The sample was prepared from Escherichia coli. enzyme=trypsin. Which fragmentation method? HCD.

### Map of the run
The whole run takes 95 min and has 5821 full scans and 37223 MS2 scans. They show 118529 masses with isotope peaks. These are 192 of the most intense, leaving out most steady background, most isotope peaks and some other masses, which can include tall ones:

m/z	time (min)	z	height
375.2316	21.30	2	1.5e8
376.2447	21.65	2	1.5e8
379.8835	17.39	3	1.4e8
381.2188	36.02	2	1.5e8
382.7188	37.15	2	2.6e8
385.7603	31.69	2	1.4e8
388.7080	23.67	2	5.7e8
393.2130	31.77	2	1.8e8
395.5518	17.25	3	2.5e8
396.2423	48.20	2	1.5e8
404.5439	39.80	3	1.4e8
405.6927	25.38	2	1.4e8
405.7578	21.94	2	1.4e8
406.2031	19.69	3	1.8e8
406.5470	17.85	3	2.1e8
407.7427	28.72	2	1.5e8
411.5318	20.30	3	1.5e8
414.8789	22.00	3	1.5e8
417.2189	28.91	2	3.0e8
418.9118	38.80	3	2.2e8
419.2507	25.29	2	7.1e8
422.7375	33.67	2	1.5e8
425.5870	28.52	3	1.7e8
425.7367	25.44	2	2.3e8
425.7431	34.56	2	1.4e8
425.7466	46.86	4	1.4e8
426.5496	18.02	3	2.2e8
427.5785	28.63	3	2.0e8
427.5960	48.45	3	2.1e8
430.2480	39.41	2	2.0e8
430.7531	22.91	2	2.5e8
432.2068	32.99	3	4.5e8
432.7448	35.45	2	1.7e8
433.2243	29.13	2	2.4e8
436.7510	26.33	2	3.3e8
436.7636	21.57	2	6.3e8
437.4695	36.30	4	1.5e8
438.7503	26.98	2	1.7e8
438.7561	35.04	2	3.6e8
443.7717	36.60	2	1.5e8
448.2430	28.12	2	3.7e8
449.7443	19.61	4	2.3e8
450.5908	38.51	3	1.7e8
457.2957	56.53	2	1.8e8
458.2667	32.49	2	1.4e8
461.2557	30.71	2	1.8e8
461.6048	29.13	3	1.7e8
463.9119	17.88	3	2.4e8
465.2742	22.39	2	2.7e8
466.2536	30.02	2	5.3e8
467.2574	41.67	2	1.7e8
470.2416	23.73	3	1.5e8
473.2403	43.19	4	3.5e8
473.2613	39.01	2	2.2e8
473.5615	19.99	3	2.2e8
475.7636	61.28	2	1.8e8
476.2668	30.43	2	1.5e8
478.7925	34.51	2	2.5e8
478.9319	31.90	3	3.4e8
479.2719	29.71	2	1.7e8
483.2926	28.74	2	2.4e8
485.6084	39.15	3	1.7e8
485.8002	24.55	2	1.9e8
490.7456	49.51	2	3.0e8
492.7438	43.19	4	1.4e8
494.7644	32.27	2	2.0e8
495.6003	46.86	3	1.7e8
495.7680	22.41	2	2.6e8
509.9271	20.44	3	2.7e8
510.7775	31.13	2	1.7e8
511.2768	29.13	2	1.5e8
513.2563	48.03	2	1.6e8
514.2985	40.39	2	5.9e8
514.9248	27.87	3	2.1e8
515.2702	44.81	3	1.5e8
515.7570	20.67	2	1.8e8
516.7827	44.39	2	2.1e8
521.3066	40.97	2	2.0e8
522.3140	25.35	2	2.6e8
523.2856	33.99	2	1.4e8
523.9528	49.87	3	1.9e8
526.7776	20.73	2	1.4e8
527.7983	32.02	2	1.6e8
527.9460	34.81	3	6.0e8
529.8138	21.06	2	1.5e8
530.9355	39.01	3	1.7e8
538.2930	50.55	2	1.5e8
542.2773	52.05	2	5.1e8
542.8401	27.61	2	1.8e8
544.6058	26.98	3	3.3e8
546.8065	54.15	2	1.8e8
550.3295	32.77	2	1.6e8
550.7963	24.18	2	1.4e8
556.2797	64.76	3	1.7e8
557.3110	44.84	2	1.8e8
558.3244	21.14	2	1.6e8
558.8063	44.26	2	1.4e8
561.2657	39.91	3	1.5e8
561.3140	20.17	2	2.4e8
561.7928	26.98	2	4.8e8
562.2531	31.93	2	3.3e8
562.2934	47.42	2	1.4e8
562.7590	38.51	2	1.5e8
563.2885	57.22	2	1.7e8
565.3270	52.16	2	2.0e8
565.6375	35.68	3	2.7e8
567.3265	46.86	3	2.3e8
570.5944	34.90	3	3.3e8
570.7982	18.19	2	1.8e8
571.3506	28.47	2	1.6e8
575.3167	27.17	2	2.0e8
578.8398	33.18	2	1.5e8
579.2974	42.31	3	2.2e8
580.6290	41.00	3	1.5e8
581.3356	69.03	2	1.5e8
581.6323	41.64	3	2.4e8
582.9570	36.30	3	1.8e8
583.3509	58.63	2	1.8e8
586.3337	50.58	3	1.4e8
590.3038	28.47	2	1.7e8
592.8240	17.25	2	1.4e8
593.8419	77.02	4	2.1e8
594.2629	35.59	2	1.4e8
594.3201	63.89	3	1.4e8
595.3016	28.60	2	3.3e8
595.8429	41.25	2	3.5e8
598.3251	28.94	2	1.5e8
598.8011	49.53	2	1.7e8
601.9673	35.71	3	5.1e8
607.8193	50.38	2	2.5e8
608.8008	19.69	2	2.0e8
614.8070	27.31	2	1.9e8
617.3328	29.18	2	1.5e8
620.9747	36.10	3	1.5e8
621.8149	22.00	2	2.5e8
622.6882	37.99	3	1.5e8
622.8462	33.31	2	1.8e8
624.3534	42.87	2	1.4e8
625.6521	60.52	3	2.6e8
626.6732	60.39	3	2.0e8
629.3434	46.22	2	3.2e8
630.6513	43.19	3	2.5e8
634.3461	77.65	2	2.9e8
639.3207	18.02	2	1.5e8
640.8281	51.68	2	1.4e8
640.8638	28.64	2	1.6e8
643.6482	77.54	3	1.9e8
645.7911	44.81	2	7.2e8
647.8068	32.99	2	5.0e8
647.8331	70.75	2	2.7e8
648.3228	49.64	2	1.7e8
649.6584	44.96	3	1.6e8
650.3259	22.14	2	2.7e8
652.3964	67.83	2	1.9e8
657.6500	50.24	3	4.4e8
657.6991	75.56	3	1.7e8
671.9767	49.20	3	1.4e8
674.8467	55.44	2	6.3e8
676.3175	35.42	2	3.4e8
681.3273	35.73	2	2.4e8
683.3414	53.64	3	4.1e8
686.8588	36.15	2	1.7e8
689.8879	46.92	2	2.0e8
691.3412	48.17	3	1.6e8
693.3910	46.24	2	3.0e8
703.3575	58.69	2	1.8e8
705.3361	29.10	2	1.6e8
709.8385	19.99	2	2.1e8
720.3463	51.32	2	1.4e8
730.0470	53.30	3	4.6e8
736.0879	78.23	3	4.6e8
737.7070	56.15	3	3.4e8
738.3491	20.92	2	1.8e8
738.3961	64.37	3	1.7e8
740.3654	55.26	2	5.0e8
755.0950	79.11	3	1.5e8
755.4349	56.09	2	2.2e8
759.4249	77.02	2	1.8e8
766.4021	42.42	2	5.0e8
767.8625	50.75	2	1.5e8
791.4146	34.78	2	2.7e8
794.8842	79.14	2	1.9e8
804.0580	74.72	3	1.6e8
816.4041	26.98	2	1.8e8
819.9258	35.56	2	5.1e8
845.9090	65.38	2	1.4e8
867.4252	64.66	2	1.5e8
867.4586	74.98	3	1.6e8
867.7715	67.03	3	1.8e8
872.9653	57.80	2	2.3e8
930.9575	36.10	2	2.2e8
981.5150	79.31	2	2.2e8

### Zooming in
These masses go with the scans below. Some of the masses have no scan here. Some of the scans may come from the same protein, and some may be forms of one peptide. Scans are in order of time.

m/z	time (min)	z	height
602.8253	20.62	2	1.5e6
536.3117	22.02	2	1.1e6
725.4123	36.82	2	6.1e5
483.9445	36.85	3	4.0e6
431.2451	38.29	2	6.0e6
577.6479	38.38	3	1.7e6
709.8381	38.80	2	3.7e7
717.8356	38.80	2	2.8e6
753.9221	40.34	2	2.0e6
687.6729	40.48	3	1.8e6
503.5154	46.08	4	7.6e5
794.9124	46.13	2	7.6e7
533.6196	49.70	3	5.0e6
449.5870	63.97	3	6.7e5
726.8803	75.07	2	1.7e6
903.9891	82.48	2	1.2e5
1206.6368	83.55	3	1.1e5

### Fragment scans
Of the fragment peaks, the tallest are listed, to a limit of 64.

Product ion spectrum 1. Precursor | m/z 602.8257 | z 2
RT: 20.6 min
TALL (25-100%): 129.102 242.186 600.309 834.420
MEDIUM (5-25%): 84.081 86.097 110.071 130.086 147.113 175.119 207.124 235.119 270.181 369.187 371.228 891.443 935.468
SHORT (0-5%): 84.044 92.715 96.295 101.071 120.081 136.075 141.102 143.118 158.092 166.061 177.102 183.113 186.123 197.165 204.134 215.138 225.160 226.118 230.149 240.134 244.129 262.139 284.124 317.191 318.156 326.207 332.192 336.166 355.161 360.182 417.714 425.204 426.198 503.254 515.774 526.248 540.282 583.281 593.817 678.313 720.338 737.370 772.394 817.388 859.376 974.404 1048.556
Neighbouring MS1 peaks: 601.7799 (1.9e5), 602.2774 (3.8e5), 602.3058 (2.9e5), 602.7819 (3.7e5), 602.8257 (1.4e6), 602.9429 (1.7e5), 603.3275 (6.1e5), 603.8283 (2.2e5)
Sequence: (cam)-VITPHPGEAAR (0.85)
Annotated peaks:
imm. E-H2O	84.044
imm. L/I	86.097
imm. H	110.071
a1	129.102
y1-NH3	158.092
y1	175.119
internal PH-CO	207.124
internal IT	215.138
internal PH	235.119
a2	242.186
b2	270.181
internal PGE	284.124
y3	317.191
internal TPH-H2O	318.156
internal TPH	336.166
internal PGEA	355.161
y7-H2O 2+	360.182
y7 2+	369.187
b3	371.228
y8 2+	417.714
internal PGEAA	426.198
y5	503.254
b10 2+	515.774
y6-NH3	583.281
precursor-H2O 2+	593.817
y6	600.309
y7-NH3	720.338
y7	737.370
y8-NH3	817.388
y8	834.420
y9	935.468
y10	1048.556

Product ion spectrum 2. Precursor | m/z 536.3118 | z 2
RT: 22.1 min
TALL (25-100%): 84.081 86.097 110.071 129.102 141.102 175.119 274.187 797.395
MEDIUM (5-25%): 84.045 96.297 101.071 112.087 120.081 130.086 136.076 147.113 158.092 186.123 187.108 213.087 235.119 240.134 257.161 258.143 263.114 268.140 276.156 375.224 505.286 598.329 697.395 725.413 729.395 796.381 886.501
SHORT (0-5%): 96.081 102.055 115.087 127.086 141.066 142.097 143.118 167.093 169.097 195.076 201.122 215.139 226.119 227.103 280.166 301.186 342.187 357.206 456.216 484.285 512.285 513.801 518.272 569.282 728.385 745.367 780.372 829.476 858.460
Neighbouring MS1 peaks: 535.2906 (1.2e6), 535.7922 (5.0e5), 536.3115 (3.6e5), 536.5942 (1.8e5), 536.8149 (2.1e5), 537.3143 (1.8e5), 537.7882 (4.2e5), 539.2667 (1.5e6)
Sequence: (cam)-KGGLANVVEK (0.35) / K(cam)GGLANVVEK (0.20)
Annotated peaks for the leading candidate:
imm. E-H2O	84.045
imm. K-NH3	84.081
imm. L/I	86.097
imm. E	102.055
y1-H2O	129.102
y1-NH3	130.086
y1	147.113
b1	186.123
b2-NH3	226.119
y2-H2O	258.143
y2	276.156
y3-H2O	357.206
y3	375.224
b5	484.285
b6	598.329
b7	697.395
y8	829.476
y9	886.501

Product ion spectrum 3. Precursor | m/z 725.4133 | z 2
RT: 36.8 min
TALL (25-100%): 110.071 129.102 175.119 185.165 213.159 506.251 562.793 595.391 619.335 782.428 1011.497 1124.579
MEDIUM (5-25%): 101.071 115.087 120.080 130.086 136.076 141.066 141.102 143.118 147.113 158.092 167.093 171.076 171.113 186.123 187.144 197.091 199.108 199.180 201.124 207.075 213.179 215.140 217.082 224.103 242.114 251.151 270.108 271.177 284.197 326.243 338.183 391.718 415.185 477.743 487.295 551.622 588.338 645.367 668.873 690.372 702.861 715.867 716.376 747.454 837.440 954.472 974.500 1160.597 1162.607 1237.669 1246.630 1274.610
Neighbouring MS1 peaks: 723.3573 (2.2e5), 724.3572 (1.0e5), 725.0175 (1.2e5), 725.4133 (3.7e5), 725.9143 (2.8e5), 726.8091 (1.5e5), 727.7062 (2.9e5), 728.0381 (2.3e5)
Sequence: LVIIGGDHGTAGAIR (0.99)
Annotated peaks:
imm. H	110.071
internal IG-CO	143.118
y1-NH3	158.092
internal IG	171.113
y1	175.119
a2	185.165
b2	213.159
y2-NH3	271.177
internal IIG	284.197
b3	326.243
y8 2+	391.718
y10 2+	477.743
y5	487.295
y11 2+	506.251
y12 2+	562.793
y6	588.338
y13 2+	619.335
y7	645.367
y14 2+	668.873
y8	782.428
y10	954.472
y11	1011.497
y12	1124.579
b13	1162.607
y13	1237.669

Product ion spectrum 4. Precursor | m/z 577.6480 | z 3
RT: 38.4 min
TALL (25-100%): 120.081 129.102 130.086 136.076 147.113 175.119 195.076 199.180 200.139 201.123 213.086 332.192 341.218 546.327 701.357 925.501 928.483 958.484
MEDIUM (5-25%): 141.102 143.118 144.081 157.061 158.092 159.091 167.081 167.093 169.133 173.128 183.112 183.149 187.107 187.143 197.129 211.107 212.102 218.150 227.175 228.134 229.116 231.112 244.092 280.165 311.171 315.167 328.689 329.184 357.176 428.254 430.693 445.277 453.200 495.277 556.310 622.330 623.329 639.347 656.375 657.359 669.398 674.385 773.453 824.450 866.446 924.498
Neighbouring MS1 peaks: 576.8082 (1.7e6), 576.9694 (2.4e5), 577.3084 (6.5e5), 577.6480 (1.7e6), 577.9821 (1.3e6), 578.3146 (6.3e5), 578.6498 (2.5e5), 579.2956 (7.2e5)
Sequence: AKIDQLSSDVQTLNAK (0.99)
Annotated peaks:
y1-H2O	129.102
y1-NH3	130.086
y1	147.113
b2-NH3	183.112
b2	200.139
y2-NH3	201.123
y2	218.150
y3-NH3	315.167
y6-H2O 2+	328.689
y6-NH3 2+	329.184
y3	332.192
internal IDQ	357.176
b4	428.254
y4	445.277
y5	546.327
b5	556.310
y6-H2O	656.375
y6-NH3	657.359
b6	669.398
y6	674.385
y7	773.453
b9	958.484

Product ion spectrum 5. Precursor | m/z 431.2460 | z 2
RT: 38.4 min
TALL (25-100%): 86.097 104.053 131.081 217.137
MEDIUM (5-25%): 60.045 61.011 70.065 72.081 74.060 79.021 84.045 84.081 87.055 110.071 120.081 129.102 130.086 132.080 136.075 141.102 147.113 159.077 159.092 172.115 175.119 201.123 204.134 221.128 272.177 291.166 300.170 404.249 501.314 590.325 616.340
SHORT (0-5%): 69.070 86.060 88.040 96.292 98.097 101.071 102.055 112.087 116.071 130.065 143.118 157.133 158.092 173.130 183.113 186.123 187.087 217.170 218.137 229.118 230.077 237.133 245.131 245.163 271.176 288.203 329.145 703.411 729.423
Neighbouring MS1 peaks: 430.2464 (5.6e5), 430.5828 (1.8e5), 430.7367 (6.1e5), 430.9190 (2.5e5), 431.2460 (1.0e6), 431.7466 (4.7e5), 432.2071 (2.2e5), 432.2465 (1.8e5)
Sequence: SALWLSGK (0.99)
Annotated peaks:
a1	60.045
imm. K-NH3	84.081
imm. L/I	86.097
y1-H2O	129.102
y1-NH3	130.086
a2	131.081
y1	147.113
b2	159.077
imm. W	159.092
y2-H2O	186.123
y2	204.134
y3	291.166
y4	404.249
y5	590.325
y6	703.411

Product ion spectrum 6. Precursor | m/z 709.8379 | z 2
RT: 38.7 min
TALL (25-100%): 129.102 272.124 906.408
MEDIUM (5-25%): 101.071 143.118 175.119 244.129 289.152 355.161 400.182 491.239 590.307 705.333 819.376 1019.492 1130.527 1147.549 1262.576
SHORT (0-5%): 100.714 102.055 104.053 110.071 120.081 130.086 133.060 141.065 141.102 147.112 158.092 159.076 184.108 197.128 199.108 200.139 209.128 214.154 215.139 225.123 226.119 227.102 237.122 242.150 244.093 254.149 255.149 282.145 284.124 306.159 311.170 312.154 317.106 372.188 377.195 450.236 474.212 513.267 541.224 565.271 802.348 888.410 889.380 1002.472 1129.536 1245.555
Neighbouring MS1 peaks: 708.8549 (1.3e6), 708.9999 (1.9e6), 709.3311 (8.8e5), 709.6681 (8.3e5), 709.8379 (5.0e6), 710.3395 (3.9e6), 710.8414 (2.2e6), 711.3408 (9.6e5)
Sequence: (cam)-VDQLSNDVNAMR (0.85)
Annotated peaks:
imm. Q	101.071
imm. M	104.053
a1	129.102
y1-NH3	158.092
y1	175.119
internal QL-CO	214.154
internal QL	242.150
internal DQ	244.093
a2	244.129
b2	272.124
y2	306.159
internal SND	317.106
a3	372.188
y3	377.195
b3	400.182
y4-NH3	474.212
y4	491.239
b4	513.267
y10-H2O 2+	565.271
y5	590.307
y6	705.333
y7-NH3	802.348
y7	819.376
y8-NH3	889.380
y8	906.408
y9-NH3	1002.472
y9	1019.492
y10-H2O	1129.536
y10-NH3	1130.527
y10	1147.549
y11-NH3	1245.555
y11	1262.576

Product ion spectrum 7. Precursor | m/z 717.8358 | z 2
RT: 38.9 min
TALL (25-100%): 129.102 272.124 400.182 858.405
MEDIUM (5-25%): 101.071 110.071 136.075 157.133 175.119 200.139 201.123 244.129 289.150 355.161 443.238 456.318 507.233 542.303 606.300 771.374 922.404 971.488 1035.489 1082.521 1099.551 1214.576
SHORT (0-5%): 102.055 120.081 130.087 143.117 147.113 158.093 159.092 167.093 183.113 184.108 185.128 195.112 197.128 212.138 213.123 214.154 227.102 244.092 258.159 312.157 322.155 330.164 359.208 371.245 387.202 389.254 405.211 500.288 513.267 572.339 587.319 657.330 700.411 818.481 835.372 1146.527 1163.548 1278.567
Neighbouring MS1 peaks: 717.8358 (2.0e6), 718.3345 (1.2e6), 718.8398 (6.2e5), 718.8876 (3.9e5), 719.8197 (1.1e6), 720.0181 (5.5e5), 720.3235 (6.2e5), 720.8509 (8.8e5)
Against scan 6, the neutral mass is about 16.00 Da heavier. Shared peaks include scan 6's b2, b3, b4 and y1. Shifted by that mass: that scan's y2 to 322.155, y4 to 507.233, y5 to 606.300, y7 to 835.372, y8 to 922.404.
Sequence: (cam)-VDQLSNDVNAM(ox)R (0.90)
Annotated peaks:
imm. Q	101.071
a1	129.102
y1-NH3	158.093
y1	175.119
internal LS-H2O	183.113
internal LS	201.123
internal DQ	244.092
a2	244.129
b2	272.124
y2	322.155
b3	400.182
y4-CH4SO	443.238
y4	507.233
b4	513.267
y5-CH4SO	542.303
y5	606.300
y6-CH4SO	657.330
y7-CH4SO	771.374
y7	835.372
y8-CH4SO	858.405
y8	922.404
y9-CH4SO	971.488
y9	1035.489
y10-CH4SO	1099.551
y10-NH3	1146.527
y10	1163.548
y11-CH4SO	1214.576
y11	1278.567

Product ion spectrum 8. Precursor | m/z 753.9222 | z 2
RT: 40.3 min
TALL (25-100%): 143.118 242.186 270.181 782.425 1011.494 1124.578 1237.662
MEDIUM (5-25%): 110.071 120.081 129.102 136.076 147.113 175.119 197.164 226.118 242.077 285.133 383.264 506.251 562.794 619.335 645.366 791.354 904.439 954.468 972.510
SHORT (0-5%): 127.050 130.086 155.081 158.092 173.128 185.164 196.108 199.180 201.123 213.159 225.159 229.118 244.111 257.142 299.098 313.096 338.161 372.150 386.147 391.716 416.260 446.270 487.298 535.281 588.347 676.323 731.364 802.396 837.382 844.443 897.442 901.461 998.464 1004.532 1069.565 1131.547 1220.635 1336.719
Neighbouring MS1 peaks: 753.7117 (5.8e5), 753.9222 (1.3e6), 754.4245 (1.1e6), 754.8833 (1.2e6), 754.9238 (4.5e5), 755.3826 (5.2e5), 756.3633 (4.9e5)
Compared with scan 3, the neutral mass is about 57.02 Da heavier. The peaks in common include scan 3's y8 2+, y10, y11, y11 2+, y12, y12 2+, y13 and y13 2+. Moved by the same mass: that scan's b2 to 270.181, b3 to 383.264.
Sequence: (cam)-LVIIGGDHGTAGAIR (0.80)
Annotated peaks:
imm. H	110.071
a1	143.118
y1-NH3	158.092
y1	175.119
internal VI-CO	185.164
internal VI	213.159
a2	242.186
b2	270.181
b3	383.264
y8 2+	391.716
y4	416.260
y5	487.298
y11 2+	506.251
y12 2+	562.794
y6	588.347
y13 2+	619.335
y7	645.366
y8	782.425
y10	954.468
y11	1011.494
y12	1124.578
y13-NH3	1220.635
y13	1237.662
y14	1336.719

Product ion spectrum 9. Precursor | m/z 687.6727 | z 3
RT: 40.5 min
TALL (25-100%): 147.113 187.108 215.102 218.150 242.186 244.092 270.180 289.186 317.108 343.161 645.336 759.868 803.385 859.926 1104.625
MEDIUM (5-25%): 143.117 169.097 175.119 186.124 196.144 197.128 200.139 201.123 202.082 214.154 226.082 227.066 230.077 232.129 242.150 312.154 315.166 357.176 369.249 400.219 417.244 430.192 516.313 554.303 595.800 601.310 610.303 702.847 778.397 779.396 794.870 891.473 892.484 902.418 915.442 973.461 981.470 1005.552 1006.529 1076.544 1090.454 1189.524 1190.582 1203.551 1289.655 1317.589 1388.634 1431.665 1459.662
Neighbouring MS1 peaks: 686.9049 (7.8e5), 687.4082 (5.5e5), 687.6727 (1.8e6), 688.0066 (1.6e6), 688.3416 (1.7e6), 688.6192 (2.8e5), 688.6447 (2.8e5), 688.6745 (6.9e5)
Sequence: VDQLSNDVNAMRSDVQAAK (0.99)
Annotated peaks:
y1	147.113
a2	187.108
y2-H2O	200.139
y2-NH3	201.123
internal SN	202.082
internal QL-CO	214.154
b2	215.102
y2	218.150
internal ND	230.077
internal QL	242.150
internal DQ	244.092
y3	289.186
a3	315.166
internal SND	317.108
b3	343.161
internal DQL	357.176
y4-NH3	400.219
y4	417.244
internal LSND	430.192
y5	516.313
y11 2+	595.800
y12 2+	645.336
y13 2+	702.847
y14 2+	759.868
y15-NH3 2+	794.870
y15 2+	803.385
y16 2+	859.926
y17-NH3 2+	915.442
y18 2+	981.470
y10	1076.544
y11	1190.582
y12	1289.655

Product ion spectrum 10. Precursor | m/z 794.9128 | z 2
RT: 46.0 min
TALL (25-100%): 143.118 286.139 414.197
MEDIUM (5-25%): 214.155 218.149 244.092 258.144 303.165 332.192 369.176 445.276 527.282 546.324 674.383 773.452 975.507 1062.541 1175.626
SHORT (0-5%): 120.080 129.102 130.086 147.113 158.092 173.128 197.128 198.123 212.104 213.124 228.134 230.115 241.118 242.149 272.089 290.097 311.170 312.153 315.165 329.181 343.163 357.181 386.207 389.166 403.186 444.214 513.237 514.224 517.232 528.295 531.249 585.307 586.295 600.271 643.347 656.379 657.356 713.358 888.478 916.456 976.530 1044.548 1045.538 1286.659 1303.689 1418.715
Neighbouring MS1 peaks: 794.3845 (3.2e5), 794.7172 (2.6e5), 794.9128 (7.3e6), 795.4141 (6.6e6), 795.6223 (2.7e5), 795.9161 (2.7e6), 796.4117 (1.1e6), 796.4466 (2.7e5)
Relative to scan 4, the neutral mass is about 142.11 Da lighter. Shared peaks include that scan's y1, y2, y3, y4, y5, y6 and y7. Shifted by that mass: scan 4's b4 to 286.139 (b2 here), b5 to 414.197 (b3 here), b6 to 527.282 (b4 here).
Sequence: (cam)-IDQLSSDVQTLNAK (0.85)
Annotated peaks:
y1-H2O	129.102
y1-NH3	130.086
a1	143.118
y1	147.113
internal QT-H2O	212.104
internal QL-CO	214.155
y2	218.149
internal VQ	228.134
internal QT	230.115
internal QL	242.149
internal DQ	244.092
a2	258.144
internal SSD-H2O	272.089
b2	286.139
internal SSD	290.097
internal QLS-H2O	311.170
y3-NH3	315.165
internal QLS	329.181
y3	332.192
internal DVQ	343.163
a3	386.207
internal SSDV	389.166
b3	414.197
y4	445.276
b4	527.282
y5	546.324
y12-H2O 2+	643.347
y6-NH3	657.356
y6	674.383
y7	773.452
y8	888.478
y9	975.507
y10	1062.541
y11	1175.626
y12-NH3	1286.659
y12	1303.689
y13	1418.715

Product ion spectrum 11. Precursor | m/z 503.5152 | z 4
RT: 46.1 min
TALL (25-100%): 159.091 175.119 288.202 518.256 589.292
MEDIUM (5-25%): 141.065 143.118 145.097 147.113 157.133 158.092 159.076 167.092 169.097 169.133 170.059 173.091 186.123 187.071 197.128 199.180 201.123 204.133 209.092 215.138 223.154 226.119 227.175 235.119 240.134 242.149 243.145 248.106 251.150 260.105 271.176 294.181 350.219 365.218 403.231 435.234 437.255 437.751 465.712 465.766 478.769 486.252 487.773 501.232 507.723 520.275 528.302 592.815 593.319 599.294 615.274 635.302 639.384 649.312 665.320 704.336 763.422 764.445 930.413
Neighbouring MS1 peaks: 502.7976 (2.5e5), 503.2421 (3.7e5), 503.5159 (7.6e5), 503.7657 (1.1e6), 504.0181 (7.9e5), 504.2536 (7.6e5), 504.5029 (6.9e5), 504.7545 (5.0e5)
Sequence: KNPVSIPHTVWYADDIR (0.99)
Annotated peaks:
y1-NH3	158.092
internal AD-CO	159.076
imm. W	159.091
internal PV-CO	169.133
y1	175.119
internal AD	187.071
internal PV	197.128
internal SI	201.123
b2-NH3	226.119
internal PH	235.119
b2	243.145
y2-NH3	271.176
y2	288.202
y3	403.231
internal SIPH	435.234
b9-H2O 2+	478.769
b9 2+	487.773
y4-NH3	501.232
y4	518.256
b10-H2O 2+	528.302
y5	589.292
b6	639.384

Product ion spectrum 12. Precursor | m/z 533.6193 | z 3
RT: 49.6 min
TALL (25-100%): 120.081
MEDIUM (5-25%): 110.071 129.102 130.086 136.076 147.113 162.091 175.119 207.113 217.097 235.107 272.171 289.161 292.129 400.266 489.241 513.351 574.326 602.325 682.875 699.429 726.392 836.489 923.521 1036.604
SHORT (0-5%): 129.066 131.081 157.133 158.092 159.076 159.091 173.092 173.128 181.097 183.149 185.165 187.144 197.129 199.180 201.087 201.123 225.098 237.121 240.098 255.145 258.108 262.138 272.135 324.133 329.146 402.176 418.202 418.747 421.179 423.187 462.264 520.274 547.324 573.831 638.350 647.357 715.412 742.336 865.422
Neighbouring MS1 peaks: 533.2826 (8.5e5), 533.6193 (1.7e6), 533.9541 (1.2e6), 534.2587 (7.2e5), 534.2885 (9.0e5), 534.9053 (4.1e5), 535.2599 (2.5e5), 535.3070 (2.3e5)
Sequence: FSAEQLSHWLKPR (0.99)
Annotated peaks:
imm. H	110.071
imm. F	120.081
internal SA-CO	131.081
y1-NH3	158.092
internal SA	159.076
imm. W	159.091
internal AE-CO	173.092
internal LS-CO	173.128
y1	175.119
internal AE	201.087
internal LS	201.123
a2	207.113
b2-H2O	217.097
internal SH	225.098
b2	235.107
internal EQ-H2O	240.098
y2-NH3	255.145
internal EQ	258.108
y2	272.171
internal AEQ	329.146
y3	400.266
y6 2+	418.747
y7 2+	462.264
y4	513.351
y9-H2O 2+	573.831
y9-NH3 2+	574.326
y10-H2O 2+	638.350
y10 2+	647.357
y11 2+	682.875
y5	699.429
y12 2+	726.392
y6	836.489
y7	923.521
y8	1036.604

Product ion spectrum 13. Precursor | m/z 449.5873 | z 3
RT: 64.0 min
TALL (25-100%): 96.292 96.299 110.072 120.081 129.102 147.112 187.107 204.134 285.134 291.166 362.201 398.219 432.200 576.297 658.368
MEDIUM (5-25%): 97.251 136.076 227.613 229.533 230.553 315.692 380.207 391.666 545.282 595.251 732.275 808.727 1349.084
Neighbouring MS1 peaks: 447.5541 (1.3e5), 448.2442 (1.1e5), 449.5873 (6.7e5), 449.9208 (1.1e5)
Sequence: LFHFILDVASGK (0.99)
Annotated peaks:
imm. H	110.072
imm. F	120.081
y1-H2O	129.102
y1	147.112
y2-NH3	187.107
y2	204.134
internal FH	285.134
y3	291.166
y4	362.201
b3-H2O	380.207
b3	398.219
internal FHF	432.200
b4	545.282
y6	576.297
b5	658.368

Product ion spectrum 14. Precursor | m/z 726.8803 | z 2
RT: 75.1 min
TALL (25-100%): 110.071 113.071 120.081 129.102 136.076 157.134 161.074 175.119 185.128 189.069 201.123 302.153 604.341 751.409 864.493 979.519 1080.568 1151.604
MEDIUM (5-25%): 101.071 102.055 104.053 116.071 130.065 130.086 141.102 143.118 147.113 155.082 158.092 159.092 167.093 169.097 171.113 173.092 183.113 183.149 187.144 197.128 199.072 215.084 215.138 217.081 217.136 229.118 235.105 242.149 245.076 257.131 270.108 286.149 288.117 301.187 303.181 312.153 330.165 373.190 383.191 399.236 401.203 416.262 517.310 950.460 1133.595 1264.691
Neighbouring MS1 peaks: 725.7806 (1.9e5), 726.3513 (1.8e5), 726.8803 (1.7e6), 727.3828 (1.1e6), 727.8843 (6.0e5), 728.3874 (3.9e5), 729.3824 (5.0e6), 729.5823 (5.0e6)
Sequence: GMLATDLFSTLQR (0.99)
Annotated peaks:
imm. Q	101.071
imm. M	104.053
imm. F	120.081
internal AT-H2O	155.082
internal LA-CO	157.134
y1-NH3	158.092
a2	161.074
internal AT	173.092
y1	175.119
internal LA	185.128
internal TL-CO	187.144
b2	189.069
internal TL-H2O	197.128
internal TD-H2O	199.072
internal DL-CO	201.123
internal TL	215.138
internal TD	217.081
internal DL	229.118
internal FS	235.105
internal LQ	242.149
internal ATD-H2O	270.108
y2-NH3	286.149
internal ATD	288.117
b3	302.153
y2	303.181
internal TDL-H2O	312.153
internal TDL	330.165
b4	373.190
y3-NH3	399.236
internal LATD	401.203
y3	416.262
y4	517.310
y5	604.341
y6	751.409
y7	864.493
y8	979.519
y9	1080.568
y10-H2O	1133.595
y10	1151.604
y11	1264.691

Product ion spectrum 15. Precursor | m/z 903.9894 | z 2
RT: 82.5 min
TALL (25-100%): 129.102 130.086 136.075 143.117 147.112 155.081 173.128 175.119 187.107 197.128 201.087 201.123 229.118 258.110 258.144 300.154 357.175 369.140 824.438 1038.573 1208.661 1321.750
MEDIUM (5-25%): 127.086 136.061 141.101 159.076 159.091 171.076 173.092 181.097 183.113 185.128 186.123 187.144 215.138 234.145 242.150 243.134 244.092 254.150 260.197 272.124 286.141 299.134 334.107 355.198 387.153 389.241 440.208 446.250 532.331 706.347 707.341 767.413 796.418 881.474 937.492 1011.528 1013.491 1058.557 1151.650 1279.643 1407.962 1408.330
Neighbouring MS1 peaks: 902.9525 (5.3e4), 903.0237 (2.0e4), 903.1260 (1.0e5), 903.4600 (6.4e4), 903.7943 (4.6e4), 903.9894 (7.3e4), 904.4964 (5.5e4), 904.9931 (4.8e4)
Sequence: EAADVLGLTLYELMLR (0.99)
Annotated peaks:
imm. Y	136.075
a2	173.092
y1	175.119
b2	201.087
internal AAD	258.110
b3	272.124
internal ADV	286.141
internal AADV	357.175
b4-H2O	369.140
b4	387.153
y4	532.331
y6	824.438
y8	1038.573
y9	1151.650
y10	1208.661
y11	1321.750

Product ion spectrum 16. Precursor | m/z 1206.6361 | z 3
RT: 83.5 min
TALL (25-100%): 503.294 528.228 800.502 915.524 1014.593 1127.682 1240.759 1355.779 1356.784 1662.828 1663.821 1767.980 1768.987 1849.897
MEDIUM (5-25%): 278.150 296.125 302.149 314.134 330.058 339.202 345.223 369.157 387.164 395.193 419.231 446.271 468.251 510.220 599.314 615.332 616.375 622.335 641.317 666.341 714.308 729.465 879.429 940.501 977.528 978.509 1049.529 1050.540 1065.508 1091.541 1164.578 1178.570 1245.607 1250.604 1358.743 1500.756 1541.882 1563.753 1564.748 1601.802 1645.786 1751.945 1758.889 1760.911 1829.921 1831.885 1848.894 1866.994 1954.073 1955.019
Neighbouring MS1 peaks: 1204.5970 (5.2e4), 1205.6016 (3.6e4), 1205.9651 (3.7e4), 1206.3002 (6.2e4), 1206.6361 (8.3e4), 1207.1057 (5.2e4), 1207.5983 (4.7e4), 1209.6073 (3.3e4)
Sequence: EAWLNAGGEIHASNIVWPESVDLIVDALLGTGLR at M+2 (0.95)
Annotated peaks:
internal PES-H2O	296.125
internal PES	314.134
y3	345.223
b3-H2O	369.157
b3	387.164
y4	446.271
y5	503.294
internal PESVD	528.228
y6	616.375
internal PESVDL	641.317
y7	729.465
y8	800.502
y9	915.524
y18 2+	977.528
y10	1014.593
y11	1127.682
b11	1178.570
y12	1240.759
y13	1355.779
y13 isotope	1356.784
b28 2+	1500.756
y15	1541.882
b15	1563.753
b15 isotope	1564.748
b16-NH3	1645.786
b16	1662.828
b16 isotope	1663.821
y17	1767.980
y17 isotope	1768.987
b17-NH3	1831.885
b17	1848.894
b17 isotope	1849.897
y18	1954.073

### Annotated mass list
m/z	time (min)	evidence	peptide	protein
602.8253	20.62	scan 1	(cam)-VITPHPGEAAR	nnr
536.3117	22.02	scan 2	(cam)-KGGLANVVEK (only a guess)	garD, if the peptide is right
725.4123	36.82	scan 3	LVIIGGDHGTAGAIR	nnr
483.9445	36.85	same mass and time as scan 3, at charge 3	LVIIGGDHGTAGAIR	nnr
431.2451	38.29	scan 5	SALWLSGK	dapB
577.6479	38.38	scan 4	AKIDQLSSDVQTLNAK	lpp
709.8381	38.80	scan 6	(cam)-VDQLSNDVNAMR	lpp
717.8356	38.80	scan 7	(cam)-VDQLSNDVNAM(ox)R	lpp
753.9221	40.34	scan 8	(cam)-LVIIGGDHGTAGAIR (uncertain)	nnr, if the peptide is right
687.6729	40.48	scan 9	VDQLSNDVNAMRSDVQAAK	lpp
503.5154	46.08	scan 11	KNPVSIPHTVWYADDIR	nnr
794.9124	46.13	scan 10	(cam)-IDQLSSDVQTLNAK	lpp
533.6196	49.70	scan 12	FSAEQLSHWLKPR	nnr
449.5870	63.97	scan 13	LFHFILDVASGK	garD
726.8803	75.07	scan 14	GMLATDLFSTLQR	nnr
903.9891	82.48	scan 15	EAADVLGLTLYELMLR	nnr
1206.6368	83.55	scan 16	EAWLNAGGEIHASNIVWPESVDLIVDALLGTGLR at M+2	nnr

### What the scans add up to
- Scans 1, 3, 11, 12, 14, 15 and 16: 7 peptides of Bifunctional NAD(P)H-hydrate repair enzyme Nnr (nnr, P31806). These scans cover residues 8-24, 29-44, 110-143, 233-245, 257-271, 371-381 and 484-496 of its 515 residues. Scan 8 may belong here too.
- Scans 4, 6, 7, 9 and 10: 4 peptides of Major outer membrane lipoprotein Lpp (lpp, P69778). These scans cover residues 25-59 of its 78 residues.